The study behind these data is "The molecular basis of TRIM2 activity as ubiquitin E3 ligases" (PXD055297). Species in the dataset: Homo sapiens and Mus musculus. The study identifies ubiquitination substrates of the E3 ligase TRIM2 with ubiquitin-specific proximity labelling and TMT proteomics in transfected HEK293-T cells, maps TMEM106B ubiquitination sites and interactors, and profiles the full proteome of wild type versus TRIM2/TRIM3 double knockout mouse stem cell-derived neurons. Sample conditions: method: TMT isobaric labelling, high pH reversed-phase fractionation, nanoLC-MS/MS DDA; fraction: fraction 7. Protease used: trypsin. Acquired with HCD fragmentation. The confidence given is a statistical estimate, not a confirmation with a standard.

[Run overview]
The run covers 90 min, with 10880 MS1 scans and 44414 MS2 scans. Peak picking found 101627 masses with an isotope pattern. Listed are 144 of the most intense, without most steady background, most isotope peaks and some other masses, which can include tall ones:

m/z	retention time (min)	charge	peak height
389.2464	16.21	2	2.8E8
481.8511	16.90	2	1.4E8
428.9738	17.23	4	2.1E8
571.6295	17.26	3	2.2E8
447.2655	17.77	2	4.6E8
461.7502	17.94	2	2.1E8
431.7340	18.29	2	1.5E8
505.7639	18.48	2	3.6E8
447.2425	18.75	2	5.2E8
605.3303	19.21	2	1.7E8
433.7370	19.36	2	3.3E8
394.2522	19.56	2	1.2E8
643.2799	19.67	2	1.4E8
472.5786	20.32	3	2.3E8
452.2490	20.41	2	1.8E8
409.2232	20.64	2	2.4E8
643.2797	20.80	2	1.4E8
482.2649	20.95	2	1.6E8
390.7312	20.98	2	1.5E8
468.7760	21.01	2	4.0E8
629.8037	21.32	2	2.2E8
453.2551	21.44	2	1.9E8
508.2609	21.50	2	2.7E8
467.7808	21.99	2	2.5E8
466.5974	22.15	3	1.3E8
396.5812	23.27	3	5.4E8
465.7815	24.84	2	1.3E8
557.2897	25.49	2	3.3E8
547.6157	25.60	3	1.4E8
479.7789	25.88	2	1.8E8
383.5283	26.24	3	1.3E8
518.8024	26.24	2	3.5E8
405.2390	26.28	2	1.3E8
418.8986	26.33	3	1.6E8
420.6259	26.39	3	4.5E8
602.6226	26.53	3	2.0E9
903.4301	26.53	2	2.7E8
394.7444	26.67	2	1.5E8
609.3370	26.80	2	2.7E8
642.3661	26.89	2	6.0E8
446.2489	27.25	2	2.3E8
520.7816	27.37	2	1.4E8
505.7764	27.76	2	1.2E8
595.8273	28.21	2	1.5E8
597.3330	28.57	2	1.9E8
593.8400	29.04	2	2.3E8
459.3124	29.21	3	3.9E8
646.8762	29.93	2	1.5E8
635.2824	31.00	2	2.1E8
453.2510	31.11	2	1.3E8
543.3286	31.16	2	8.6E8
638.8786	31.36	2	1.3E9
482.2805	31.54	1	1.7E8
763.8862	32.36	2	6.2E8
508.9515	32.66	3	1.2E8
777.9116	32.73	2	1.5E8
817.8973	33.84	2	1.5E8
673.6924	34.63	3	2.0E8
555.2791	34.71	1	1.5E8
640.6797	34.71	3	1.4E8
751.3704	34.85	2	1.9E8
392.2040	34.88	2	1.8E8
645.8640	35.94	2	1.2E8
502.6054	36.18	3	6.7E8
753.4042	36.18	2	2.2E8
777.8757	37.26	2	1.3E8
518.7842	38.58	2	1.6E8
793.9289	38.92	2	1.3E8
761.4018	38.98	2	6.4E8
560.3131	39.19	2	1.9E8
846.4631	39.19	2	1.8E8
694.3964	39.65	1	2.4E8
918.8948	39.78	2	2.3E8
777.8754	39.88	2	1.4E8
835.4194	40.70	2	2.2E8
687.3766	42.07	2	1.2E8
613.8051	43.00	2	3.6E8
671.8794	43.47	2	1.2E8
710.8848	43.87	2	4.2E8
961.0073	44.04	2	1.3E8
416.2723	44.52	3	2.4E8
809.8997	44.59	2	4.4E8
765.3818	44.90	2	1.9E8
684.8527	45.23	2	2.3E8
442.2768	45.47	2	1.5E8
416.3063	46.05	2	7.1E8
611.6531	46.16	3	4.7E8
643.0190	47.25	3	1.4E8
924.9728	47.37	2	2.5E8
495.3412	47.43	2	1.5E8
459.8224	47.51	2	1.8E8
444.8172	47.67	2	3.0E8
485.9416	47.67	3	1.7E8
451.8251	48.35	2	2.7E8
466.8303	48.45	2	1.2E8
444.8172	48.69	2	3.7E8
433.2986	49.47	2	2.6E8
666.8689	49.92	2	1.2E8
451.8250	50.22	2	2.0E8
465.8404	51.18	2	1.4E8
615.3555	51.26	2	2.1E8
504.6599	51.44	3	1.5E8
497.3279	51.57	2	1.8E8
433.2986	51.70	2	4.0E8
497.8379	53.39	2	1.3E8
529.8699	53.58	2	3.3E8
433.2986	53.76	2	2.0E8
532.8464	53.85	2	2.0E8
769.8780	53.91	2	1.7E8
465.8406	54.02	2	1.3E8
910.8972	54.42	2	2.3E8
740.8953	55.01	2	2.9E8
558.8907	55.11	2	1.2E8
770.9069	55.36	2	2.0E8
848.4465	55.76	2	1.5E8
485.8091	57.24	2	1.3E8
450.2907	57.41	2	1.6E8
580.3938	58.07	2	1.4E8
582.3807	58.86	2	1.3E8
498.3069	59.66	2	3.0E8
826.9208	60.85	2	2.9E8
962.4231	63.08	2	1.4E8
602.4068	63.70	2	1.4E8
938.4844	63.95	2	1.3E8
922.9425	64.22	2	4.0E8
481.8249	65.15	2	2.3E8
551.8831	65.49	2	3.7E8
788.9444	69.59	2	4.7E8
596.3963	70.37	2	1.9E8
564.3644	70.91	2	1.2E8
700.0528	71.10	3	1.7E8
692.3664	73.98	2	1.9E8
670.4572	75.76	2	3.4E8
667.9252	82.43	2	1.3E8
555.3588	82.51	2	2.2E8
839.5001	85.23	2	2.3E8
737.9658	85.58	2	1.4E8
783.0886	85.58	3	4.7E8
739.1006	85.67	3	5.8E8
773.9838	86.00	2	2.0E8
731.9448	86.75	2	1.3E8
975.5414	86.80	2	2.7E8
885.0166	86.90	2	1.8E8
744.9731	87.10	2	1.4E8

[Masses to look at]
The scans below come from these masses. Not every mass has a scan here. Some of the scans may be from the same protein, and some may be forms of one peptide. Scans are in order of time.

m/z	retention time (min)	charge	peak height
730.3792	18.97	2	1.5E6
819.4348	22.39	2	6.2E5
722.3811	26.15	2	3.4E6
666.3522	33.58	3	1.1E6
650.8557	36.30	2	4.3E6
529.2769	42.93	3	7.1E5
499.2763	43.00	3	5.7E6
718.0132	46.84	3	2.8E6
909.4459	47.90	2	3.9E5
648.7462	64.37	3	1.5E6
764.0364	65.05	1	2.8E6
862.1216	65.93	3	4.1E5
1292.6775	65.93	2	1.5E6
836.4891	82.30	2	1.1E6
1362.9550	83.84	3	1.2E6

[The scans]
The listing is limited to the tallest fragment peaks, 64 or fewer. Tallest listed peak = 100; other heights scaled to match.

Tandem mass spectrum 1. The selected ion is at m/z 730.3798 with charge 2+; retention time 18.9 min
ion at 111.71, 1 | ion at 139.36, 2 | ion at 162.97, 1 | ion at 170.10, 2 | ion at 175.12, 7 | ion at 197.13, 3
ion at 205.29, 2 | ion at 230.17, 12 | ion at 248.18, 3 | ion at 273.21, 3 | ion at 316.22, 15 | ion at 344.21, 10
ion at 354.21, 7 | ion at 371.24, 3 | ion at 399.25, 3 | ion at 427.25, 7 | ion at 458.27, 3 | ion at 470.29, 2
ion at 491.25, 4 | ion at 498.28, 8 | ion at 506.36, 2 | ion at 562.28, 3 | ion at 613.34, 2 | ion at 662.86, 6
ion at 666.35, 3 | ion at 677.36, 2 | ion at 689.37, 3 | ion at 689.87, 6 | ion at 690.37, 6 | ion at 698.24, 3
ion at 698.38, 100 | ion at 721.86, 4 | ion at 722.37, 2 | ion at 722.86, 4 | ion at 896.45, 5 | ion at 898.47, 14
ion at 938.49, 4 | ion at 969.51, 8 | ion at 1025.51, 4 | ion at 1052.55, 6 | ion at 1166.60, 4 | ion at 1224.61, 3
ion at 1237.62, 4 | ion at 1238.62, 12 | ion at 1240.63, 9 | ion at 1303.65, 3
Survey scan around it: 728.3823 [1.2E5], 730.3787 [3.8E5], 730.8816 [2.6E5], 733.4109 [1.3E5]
Marked peaks: {"175.12": "y1", "230.17": "whole tag", "316.22": "a1", "344.21": "b1", "354.21": "y3-NH3", "371.24": "y3", "427.25": "b2-CH4SO", "458.27": "y4", "491.25": "b2", "498.28": "b3-CH4SO", "562.28": "b3", "698.38": "p-CH4SO^2", "721.86": "p-NH3^2", "898.47": "y8", "938.49": "b7-CH4SO", "969.51": "y9", "1052.55": "y10-CH4SO"}
Putative peptide: [TMT6plex]-NM[Oxidation]APSQQSPVR 99%
Source protein: Abl interactor 2 (Abi2, P62484)

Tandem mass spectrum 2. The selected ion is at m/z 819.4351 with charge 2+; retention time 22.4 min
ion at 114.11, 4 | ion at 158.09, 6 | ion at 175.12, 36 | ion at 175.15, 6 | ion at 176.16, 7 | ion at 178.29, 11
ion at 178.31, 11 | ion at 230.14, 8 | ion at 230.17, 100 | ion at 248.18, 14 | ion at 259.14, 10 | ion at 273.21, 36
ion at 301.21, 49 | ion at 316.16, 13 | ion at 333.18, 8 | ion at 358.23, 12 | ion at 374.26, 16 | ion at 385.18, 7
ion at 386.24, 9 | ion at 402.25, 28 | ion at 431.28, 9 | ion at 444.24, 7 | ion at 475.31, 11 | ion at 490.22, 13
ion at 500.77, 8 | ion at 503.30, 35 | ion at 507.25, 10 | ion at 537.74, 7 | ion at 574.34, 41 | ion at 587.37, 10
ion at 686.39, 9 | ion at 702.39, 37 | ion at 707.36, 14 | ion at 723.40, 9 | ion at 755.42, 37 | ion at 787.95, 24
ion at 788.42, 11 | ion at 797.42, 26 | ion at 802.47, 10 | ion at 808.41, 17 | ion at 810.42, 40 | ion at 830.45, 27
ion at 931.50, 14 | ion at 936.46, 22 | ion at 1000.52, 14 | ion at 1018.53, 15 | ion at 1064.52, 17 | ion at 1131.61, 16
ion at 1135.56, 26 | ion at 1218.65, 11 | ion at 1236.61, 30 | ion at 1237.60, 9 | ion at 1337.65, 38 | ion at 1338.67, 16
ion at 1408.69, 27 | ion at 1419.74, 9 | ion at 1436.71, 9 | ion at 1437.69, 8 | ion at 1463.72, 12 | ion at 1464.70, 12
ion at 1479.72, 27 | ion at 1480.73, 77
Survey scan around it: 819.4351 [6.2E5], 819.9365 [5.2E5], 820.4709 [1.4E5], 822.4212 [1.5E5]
Marked peaks: {"158.09": "y1-NH3", "175.12": "y1", "230.17": "whole tag", "259.14": "y2-NH3", "273.21": "a1", "301.21": "b1", "316.16": "y3-NH3", "333.18": "y3", "374.26": "a2", "402.25": "b2", "475.31": "a3", "490.22": "y5-NH3", "503.30": "b3", "507.25": "y5", "574.34": "b4", "702.39": "b5", "707.36": "y7", "808.41": "y8", "810.42": "p-H2O^2", "830.45": "b6", "931.50": "b7", "936.46": "y9", "1000.52": "b8-H2O", "1018.53": "b8", "1064.52": "y10", "1131.61": "b9", "1135.56": "y11", "1218.65": "b10", "1236.61": "y12", "1337.65": "y13"}
Putative peptide: [TMT6plex]-ATTAQQTSLSSGTR 99%
Source protein: SURP and G-patch domain-containing protein 2 (Sugp2, Q8CH09)

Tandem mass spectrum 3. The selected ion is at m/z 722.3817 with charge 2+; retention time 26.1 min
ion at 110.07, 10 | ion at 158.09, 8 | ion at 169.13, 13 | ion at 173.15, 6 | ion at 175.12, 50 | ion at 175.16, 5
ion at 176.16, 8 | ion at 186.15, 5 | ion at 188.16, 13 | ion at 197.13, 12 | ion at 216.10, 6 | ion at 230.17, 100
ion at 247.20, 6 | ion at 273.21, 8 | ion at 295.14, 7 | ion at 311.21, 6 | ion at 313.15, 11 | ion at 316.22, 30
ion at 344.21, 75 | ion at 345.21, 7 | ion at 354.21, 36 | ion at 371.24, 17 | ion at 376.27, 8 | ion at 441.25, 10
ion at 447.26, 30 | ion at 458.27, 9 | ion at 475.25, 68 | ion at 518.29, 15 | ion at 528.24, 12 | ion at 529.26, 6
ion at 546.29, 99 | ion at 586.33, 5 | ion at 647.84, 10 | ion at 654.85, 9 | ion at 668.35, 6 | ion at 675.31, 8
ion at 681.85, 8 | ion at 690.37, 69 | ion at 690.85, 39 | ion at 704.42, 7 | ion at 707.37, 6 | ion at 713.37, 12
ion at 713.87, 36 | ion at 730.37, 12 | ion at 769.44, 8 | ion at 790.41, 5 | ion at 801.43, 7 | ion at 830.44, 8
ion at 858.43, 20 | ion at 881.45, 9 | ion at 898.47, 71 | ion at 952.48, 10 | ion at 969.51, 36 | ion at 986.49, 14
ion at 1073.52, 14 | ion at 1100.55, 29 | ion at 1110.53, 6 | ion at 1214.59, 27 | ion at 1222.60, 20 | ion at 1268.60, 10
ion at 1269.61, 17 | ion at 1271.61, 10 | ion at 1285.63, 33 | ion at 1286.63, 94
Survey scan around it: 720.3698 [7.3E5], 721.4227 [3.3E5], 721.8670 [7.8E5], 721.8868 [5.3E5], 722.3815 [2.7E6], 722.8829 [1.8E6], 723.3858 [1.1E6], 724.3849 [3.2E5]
Compared with scan 1, this peptide measures about 16.00 Da lighter. Recurring here: that scan's b1, y1, y3, y4, y8 and y9. Moved by the same mass: that scan's b2 to 475.25, b3 to 546.29.
Marked peaks: {"158.09": "y1-NH3", "169.13": "int(PV-CO)", "175.12": "y1", "197.13": "int(PV)", "216.10": "int(SQ)", "230.17": "whole tag", "295.14": "int(PSQ-H2O)", "313.15": "int(PSQ)", "316.22": "a1", "344.21": "b1", "354.21": "y3-NH3", "371.24": "y3", "441.25": "y4-NH3", "447.26": "a2", "458.27": "y4", "475.25": "b2", "518.29": "a3", "528.24": "int(PSQQS)", "529.26": "b3-NH3", "546.29": "b3", "586.33": "y5", "713.37": "p-H2O^2", "713.87": "p-NH3^2", "730.37": "b5", "830.44": "a6", "858.43": "b6", "881.45": "y8-NH3", "898.47": "y8", "952.48": "y9-NH3", "969.51": "y9", "986.49": "b7", "1073.52": "b8", "1100.55": "y10"}
Putative peptide: [TMT6plex]-NMAPSQQSPVR 99%
Source protein: Abl interactor 2 (Abi2, P62484)

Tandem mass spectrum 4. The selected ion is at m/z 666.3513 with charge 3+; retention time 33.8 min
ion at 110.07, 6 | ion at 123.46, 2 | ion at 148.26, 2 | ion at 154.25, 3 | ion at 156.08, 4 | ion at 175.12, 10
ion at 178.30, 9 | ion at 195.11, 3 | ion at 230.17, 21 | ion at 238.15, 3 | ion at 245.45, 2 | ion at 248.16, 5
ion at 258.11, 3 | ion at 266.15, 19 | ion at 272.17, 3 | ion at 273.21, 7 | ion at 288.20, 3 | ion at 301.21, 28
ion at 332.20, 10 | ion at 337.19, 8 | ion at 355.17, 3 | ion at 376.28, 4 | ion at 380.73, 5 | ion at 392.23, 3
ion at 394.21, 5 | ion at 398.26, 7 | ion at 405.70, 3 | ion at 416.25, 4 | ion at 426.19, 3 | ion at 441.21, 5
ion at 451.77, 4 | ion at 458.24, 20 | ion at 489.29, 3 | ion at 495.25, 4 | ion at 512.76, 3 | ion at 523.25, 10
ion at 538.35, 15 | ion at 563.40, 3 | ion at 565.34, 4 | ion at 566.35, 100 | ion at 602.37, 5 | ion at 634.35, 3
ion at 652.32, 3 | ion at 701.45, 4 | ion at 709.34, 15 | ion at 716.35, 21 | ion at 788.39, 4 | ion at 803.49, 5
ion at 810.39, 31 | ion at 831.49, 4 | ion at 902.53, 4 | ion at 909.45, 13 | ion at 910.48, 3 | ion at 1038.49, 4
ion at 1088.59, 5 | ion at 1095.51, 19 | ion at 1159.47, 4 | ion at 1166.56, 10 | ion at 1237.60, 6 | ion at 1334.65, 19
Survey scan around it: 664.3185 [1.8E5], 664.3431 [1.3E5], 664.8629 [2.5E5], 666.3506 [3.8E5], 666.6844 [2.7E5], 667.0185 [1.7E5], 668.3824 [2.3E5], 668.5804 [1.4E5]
Marked peaks: {"110.07": "H immonium", "175.12": "y1", "195.11": "int(PP)", "230.17": "whole tag", "258.11": "int(AGE)", "266.15": "int(PPA)", "273.21": "a1", "301.21": "b1", "337.19": "int(APPA)", "355.17": "y7^2", "394.21": "int(PPAAG)", "398.26": "b2", "405.70": "y8^2", "441.21": "y4-NH3", "458.24": "y4", "523.25": "int(PPAAGE)", "538.35": "a4", "566.35": "b4", "652.32": "y6", "709.34": "y7", "716.35": "y15^2", "810.39": "y8", "831.49": "b7", "902.53": "b8", "909.45": "y9", "1038.49": "y10", "1088.59": "b10", "1095.51": "y11", "1166.56": "y12", "1237.60": "y13", "1334.65": "y14"}
Putative peptide: [TMT6plex]-APPAPPAAGEVTGGHPGER 99%
Source protein: Inner nuclear membrane protein Man1 (Lemd3, Q9WU40)

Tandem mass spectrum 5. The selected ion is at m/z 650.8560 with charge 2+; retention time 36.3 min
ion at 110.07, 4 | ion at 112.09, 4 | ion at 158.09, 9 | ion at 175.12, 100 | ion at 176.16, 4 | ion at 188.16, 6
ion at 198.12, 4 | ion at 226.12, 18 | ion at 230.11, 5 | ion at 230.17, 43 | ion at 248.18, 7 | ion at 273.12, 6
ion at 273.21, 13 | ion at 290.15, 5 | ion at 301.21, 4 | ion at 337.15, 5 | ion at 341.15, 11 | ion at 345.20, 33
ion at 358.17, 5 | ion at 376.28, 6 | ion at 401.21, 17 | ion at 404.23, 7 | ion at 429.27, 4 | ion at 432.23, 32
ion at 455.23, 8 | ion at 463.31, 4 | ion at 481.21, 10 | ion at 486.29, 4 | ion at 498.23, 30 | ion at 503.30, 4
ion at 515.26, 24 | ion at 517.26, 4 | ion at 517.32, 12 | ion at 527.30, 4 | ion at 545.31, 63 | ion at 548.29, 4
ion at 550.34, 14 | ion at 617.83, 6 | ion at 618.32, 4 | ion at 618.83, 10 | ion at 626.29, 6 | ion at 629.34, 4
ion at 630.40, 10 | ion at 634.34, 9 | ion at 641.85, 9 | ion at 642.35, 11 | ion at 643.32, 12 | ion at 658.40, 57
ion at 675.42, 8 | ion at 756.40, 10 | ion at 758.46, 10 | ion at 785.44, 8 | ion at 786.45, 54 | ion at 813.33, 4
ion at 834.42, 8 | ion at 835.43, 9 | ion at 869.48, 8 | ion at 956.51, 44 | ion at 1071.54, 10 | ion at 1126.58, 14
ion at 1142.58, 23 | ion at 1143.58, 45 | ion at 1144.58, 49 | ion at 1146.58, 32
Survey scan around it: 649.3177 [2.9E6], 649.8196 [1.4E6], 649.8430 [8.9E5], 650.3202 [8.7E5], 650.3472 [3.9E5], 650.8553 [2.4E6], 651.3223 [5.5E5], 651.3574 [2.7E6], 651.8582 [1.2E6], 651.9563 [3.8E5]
Marked peaks: {"112.09": "R-NH3 immonium", "158.09": "y1-NH3", "175.12": "y1", "198.12": "int(QP-CO)", "226.12": "int(QP)", "230.17": "whole tag", "273.12": "y2-NH3", "290.15": "y2", "341.15": "int(PQD)", "345.20": "b1", "404.23": "a2", "432.23": "b2", "498.23": "y4-NH3", "515.26": "y4", "517.32": "a3", "527.30": "b3-H2O", "545.31": "b3", "626.29": "y5-NH3", "630.40": "a4", "641.85": "p-H2O^2", "642.35": "p-NH3^2", "643.32": "y5", "658.40": "b4", "756.40": "y6", "786.45": "b5", "869.48": "y7", "956.51": "y8"}
Putative peptide: [TMT6plex]-DSLIQPQDR 99%
Source protein: Inner nuclear membrane protein Man1 (Lemd3, Q9WU40)

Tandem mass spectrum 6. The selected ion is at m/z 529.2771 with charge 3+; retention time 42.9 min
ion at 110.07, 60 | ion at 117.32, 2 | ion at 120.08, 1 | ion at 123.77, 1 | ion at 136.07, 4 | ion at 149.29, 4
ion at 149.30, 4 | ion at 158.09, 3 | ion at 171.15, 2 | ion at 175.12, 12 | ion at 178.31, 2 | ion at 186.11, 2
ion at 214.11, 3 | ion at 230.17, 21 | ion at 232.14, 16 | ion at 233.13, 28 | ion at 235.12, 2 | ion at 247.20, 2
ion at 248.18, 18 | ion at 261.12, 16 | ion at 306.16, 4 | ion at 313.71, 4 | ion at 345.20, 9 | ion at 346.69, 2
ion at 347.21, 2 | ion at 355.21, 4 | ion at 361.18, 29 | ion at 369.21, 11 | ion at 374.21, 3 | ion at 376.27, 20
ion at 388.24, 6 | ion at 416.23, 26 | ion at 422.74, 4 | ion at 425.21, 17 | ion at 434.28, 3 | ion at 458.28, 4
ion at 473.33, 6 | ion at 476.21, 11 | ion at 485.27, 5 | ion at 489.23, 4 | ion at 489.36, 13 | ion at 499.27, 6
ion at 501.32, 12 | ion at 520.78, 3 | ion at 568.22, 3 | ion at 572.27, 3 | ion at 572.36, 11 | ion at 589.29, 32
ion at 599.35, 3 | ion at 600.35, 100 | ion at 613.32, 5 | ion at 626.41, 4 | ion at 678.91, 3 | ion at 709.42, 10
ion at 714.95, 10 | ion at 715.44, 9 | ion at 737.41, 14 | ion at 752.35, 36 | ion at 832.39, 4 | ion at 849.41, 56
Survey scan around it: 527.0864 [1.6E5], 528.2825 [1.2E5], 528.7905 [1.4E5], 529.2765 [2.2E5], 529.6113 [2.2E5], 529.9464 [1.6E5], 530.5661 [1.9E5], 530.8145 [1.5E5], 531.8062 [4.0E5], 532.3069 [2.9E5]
Marked peaks: {"110.07": "H immonium", "136.07": "Y immonium", "158.09": "y1-NH3", "175.12": "y1", "230.17": "whole tag", "232.14": "y2", "233.13": "int(PY-CO)", "235.12": "int(HP)", "261.12": "int(PY)", "306.16": "int(AHP)", "345.20": "b1", "361.18": "y3", "369.21": "b5^2", "374.21": "int(PYL)", "388.24": "a2", "416.23": "b2", "425.21": "y7^2", "476.21": "y4", "489.23": "int(PYLD)", "499.27": "b7^2", "501.32": "a3", "572.27": "y5-NH3", "572.36": "a4", "589.29": "y5", "600.35": "b4", "613.32": "b9^2", "709.42": "a5", "737.41": "b5", "752.35": "y6", "849.41": "y7"}
Putative peptide: [TMT6plex]-DALAHPYLDEGR 99%
Source protein: Serine/threonine-protein kinase NLK (Nlk, O54949)

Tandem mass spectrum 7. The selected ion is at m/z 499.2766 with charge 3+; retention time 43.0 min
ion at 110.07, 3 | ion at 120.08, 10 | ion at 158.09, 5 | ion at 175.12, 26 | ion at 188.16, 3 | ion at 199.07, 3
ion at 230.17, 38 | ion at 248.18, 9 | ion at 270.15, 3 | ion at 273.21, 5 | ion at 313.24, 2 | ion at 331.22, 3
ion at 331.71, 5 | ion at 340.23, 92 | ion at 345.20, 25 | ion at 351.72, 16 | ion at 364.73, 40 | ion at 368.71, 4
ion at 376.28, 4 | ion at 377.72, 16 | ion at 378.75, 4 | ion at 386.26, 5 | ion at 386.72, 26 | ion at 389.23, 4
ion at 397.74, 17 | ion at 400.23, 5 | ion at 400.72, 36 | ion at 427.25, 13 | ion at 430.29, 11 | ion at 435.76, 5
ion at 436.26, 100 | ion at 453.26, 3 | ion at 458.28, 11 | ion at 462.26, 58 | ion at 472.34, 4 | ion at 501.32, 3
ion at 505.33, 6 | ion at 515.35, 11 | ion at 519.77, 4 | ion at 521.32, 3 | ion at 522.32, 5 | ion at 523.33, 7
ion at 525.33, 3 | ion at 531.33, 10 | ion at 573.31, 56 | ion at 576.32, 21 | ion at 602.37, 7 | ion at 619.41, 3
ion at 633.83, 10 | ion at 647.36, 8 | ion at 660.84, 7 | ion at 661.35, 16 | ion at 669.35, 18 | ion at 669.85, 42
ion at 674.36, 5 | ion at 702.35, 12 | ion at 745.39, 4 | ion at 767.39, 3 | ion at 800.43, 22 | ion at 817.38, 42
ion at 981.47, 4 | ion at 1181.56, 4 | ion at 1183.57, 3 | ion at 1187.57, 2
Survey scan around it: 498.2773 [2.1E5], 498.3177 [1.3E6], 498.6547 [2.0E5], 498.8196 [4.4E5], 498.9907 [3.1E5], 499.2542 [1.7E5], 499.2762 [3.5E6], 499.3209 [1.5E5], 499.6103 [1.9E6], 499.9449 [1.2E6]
Marked peaks: {"120.08": "F immonium", "158.09": "y1-NH3", "175.12": "y1", "230.17": "whole tag", "331.71": "y3-NH3^2", "340.23": "y3^2", "345.20": "b1", "389.23": "y4-NH3^2", "397.74": "y4^2", "430.29": "a2", "453.26": "y5-H2O^2", "458.28": "b2", "462.26": "y5^2", "505.33": "int(FK[TMT6plex])", "515.35": "y2-NH3", "519.77": "y6^2", "573.31": "b3", "576.32": "y7^2", "674.36": "a4", "702.35": "b4", "817.38": "b5"}
Putative peptide: [TMT6plex]-DIDEDFK[TMT6plex]R 99%
Source protein: Atlastin-2 (Atl2, Q6PA06)

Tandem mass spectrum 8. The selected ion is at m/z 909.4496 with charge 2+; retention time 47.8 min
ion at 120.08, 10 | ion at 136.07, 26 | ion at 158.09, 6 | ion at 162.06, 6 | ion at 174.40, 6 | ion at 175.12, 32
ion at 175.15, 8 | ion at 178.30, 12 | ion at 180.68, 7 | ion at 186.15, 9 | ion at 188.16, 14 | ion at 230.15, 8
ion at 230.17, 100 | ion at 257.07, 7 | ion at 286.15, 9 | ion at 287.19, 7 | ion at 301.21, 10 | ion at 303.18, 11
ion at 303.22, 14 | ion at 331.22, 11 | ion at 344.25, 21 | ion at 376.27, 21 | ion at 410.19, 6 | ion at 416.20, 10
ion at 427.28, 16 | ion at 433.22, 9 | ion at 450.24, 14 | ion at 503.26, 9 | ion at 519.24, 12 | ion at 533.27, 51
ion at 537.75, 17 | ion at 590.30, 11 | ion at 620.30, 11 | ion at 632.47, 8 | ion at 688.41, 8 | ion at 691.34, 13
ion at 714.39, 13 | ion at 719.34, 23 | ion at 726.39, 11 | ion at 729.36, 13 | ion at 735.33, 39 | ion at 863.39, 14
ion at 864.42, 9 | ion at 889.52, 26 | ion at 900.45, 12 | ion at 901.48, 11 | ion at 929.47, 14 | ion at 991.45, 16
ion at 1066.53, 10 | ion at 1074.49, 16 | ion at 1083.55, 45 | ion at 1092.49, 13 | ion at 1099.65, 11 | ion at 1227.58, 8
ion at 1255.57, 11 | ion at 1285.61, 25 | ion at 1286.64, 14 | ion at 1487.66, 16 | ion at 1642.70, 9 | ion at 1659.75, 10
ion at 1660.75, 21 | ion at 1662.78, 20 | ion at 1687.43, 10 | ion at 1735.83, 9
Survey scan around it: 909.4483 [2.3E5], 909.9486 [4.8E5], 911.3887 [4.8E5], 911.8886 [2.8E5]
Marked peaks: {"120.08": "F immonium", "136.07": "Y immonium", "158.09": "y1-NH3", "175.12": "y1", "230.17": "whole tag", "286.15": "y2-NH3", "303.18": "y2", "303.22": "a1", "331.22": "b1", "433.22": "y3-NH3", "450.24": "y3", "533.27": "b3", "620.30": "b4", "726.39": "y5", "735.33": "b5", "863.39": "b6", "991.45": "b7", "1066.53": "y8-NH3", "1074.49": "b8-H2O", "1083.55": "y8", "1092.49": "b8", "1285.61": "y10", "1487.66": "y12"}
Putative peptide: [TMT6plex]-TSDSDQQTYLFQR 99%
Source protein: Optineurin (Optn, Q8K3K8)
Likely also present: [TMT6plex]-GSESEPLPTVSEK[TMT6plex] [z=2] - y1 376.27, b3 503.26, b4 590.30, b5 719.34, y6 889.52, b7 929.47, y8 1099.65

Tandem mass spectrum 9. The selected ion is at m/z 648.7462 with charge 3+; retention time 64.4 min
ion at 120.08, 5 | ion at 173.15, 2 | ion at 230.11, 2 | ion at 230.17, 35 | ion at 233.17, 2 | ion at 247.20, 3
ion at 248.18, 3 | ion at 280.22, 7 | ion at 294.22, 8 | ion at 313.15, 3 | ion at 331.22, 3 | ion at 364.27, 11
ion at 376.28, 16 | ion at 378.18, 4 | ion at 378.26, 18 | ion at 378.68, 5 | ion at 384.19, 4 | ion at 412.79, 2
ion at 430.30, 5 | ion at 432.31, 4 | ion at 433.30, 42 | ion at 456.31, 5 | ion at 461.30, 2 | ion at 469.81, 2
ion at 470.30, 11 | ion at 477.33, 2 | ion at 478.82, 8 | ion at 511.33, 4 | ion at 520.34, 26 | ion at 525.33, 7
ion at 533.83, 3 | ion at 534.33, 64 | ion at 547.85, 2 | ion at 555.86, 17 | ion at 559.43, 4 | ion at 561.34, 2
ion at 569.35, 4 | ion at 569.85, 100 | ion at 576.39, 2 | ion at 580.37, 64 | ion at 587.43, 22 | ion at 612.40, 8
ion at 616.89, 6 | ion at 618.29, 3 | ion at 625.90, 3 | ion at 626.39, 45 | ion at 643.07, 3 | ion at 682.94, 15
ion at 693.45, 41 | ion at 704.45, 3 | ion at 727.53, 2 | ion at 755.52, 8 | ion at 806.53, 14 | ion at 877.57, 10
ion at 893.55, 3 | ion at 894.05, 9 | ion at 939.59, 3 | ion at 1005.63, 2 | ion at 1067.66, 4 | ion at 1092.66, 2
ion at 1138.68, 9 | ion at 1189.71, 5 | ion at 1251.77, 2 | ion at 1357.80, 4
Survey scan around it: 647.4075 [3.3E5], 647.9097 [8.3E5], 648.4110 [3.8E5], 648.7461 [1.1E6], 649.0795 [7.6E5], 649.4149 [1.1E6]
Marked peaks: {"120.08": "F immonium", "230.17": "whole tag", "294.22": "b1^2", "313.15": "int(PSQ)", "376.28": "y1", "378.26": "b3^2", "384.19": "int(APSQ)", "433.30": "y2", "461.30": "b5-H2O^2", "470.30": "b5^2", "525.33": "b6-H2O^2", "534.33": "b6^2", "559.43": "a1", "561.34": "b7-NH3^2", "569.85": "b7^2", "580.37": "y3", "587.43": "b1", "626.39": "b8^2", "643.07": "p-NH3^3", "682.94": "b9^2", "693.45": "y4", "755.52": "b3", "806.53": "y5", "877.57": "y6", "939.59": "b5", "1005.63": "y7", "1067.66": "b6", "1092.66": "y8", "1189.71": "y9", "1251.77": "b8", "1357.80": "y11"}
Putative peptide: [TMT6plex]-K[TMT6plex]PAPSQALLFGK[TMT6plex] 99%
Source protein: Branched-chain-amino-acid aminotransferase, mitochondrial (Bcat2, O35855)

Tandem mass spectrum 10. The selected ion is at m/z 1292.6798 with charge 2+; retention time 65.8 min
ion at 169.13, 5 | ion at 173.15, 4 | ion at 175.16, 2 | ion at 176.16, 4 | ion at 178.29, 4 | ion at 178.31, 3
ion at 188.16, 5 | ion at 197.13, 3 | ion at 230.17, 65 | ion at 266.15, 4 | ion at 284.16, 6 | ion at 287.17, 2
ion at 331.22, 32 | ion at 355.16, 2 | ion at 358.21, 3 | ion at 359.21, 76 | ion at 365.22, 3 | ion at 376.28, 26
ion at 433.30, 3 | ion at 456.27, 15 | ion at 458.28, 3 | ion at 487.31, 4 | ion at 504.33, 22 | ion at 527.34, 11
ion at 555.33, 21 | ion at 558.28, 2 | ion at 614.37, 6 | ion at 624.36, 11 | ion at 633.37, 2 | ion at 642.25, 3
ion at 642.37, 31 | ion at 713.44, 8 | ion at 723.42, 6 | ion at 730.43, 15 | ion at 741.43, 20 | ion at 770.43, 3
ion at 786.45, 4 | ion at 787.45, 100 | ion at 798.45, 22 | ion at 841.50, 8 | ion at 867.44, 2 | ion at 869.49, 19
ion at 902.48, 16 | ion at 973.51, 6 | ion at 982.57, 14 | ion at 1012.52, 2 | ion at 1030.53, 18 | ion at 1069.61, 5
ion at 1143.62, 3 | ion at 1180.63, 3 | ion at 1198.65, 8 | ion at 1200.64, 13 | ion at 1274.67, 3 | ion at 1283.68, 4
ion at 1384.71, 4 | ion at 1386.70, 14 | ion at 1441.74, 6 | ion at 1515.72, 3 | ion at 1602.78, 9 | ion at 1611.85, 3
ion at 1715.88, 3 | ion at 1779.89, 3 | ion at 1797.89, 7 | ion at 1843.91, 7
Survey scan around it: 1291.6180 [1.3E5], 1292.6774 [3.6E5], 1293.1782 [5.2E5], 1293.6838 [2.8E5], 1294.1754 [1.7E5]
Marked peaks: {"169.13": "int(PV-CO)", "197.13": "int(PV)", "230.17": "whole tag", "266.15": "int(PVS-H2O)", "284.16": "int(PVS)", "331.22": "a1", "355.16": "int(PEQ)", "359.21": "b1", "376.28": "y1", "456.27": "b2", "487.31": "y2-NH3", "504.33": "y2", "527.34": "a3", "555.33": "b3", "614.37": "a4", "624.36": "b4-H2O", "642.37": "b4", "713.44": "a5", "723.42": "b5-H2O", "730.43": "y4", "741.43": "b5", "770.43": "y5-NH3", "787.45": "y5", "798.45": "b6", "841.50": "a7", "869.49": "b7", "902.48": "y6", "973.51": "y7", "982.57": "b8", "1012.52": "y8-H2O", "1030.53": "y8", "1069.61": "b9", "1143.62": "y9", "1180.63": "b10-H2O", "1198.65": "b10", "1200.64": "y10", "1283.68": "p-H2O^2", "1384.71": "b12", "1386.70": "y12", "1441.74": "b13", "1602.78": "y14", "1611.85": "b15", "1715.88": "y15", "1779.89": "b17-H2O", "1797.89": "b17", "1843.91": "y17"}
Putative peptide: [TMT6plex]-EPVSVGALSEGEGLGADGPEQK[TMT6plex] 99%
Source protein: SURP and G-patch domain-containing protein 2 (Sugp2, Q8CH09)

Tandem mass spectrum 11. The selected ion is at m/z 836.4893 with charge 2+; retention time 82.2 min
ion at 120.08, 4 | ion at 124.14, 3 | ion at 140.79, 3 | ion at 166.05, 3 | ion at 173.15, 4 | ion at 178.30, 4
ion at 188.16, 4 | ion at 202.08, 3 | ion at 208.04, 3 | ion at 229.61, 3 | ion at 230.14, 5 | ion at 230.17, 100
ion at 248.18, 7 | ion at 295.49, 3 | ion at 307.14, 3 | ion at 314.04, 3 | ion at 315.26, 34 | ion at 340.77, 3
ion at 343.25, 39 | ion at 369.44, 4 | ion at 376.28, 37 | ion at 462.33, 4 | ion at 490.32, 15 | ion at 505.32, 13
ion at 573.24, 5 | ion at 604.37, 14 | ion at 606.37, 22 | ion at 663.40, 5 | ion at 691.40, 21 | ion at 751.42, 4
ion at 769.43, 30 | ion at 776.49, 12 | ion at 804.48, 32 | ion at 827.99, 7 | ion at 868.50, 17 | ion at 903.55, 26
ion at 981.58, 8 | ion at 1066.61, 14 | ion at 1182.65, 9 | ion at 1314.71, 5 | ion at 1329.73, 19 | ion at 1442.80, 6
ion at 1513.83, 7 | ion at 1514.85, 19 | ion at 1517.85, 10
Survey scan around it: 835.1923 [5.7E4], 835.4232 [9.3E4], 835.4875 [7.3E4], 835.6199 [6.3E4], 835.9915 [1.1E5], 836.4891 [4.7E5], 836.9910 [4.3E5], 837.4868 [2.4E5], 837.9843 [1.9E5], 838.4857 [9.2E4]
Marked peaks: {"120.08": "F immonium", "202.08": "int(NS)", "230.17": "whole tag", "315.26": "a1", "343.25": "b1", "376.28": "y1", "462.33": "a2", "490.32": "b2", "505.32": "y2", "604.37": "b3", "606.37": "y3", "691.40": "b4", "751.42": "y4-H2O", "769.43": "y4", "776.49": "a5", "804.48": "b5", "827.99": "p-NH3^2", "868.50": "y5", "903.55": "b6", "981.58": "y6", "1066.61": "b7", "1329.73": "y9"}
Putative peptide: [TMT6plex]-IFNSLVYTEK[TMT6plex] 99%
Source protein: VWFA and cache domain-containing protein 1 (Cachd1, Q6PDJ1)

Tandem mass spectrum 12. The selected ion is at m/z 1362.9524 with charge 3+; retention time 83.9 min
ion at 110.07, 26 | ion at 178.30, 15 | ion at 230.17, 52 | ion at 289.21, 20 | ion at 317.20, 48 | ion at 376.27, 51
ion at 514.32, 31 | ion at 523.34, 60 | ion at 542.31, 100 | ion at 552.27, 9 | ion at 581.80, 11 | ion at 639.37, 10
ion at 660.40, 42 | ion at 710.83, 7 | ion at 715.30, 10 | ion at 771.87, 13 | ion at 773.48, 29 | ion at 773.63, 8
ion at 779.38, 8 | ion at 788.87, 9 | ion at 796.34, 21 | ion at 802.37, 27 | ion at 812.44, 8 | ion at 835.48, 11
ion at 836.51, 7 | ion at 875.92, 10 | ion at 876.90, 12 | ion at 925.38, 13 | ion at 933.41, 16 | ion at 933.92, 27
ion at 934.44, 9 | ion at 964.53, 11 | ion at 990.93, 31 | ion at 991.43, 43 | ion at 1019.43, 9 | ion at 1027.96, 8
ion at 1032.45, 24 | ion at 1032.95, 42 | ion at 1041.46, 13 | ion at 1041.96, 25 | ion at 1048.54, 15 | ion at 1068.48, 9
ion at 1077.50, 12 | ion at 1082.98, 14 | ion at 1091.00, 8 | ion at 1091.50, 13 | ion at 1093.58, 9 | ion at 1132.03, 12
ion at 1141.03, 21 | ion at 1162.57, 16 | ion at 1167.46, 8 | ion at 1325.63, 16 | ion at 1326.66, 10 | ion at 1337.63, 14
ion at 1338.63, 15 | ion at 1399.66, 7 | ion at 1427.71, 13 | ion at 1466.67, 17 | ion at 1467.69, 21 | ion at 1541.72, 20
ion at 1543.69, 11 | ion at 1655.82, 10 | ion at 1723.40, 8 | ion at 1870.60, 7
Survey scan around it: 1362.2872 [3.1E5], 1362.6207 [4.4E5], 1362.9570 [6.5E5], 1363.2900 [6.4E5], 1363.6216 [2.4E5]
Marked peaks: none made
Putative peptide: no reliable match

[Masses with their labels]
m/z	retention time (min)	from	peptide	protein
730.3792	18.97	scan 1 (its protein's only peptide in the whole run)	[TMT6plex]-NM[Oxidation]APSQQSPVR	Abi2 (rests on one peptide)
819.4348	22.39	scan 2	[TMT6plex]-ATTAQQTSLSSGTR	Sugp2
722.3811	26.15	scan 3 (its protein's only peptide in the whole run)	[TMT6plex]-NMAPSQQSPVR	Abi2 (rests on one peptide)
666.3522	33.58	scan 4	[TMT6plex]-APPAPPAAGEVTGGHPGER	Lemd3
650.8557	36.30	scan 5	[TMT6plex]-DSLIQPQDR	Lemd3
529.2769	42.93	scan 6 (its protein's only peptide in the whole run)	[TMT6plex]-DALAHPYLDEGR	Nlk (rests on one peptide)
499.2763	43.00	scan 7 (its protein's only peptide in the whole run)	[TMT6plex]-DIDEDFK[TMT6plex]R	Atl2 (rests on one peptide)
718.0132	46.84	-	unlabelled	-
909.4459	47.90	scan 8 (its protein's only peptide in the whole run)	[TMT6plex]-TSDSDQQTYLFQR	Optn (rests on one peptide)
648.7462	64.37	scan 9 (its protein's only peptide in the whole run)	[TMT6plex]-K[TMT6plex]PAPSQALLFGK[TMT6plex]	Bcat2 (rests on one peptide)
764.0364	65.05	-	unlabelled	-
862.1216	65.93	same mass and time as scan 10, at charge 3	[TMT6plex]-EPVSVGALSEGEGLGADGPEQK[TMT6plex]	Sugp2
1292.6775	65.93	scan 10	[TMT6plex]-EPVSVGALSEGEGLGADGPEQK[TMT6plex]	Sugp2
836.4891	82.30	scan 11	[TMT6plex]-IFNSLVYTEK[TMT6plex]	Cachd1
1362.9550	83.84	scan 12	unlabelled	-

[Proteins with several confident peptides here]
- Scans 2 and 10: 2 peptides of SURP and G-patch domain-containing protein 2 (Sugp2, Q8CH09). These scans cover residues 679-692 and 1024-1045 of its 1067 residues.
- Scans 4 and 5: 2 peptides of Inner nuclear membrane protein Man1 (Lemd3, Q9WU40). These scans cover residues 172-190 and 711-719 of its 921 residues.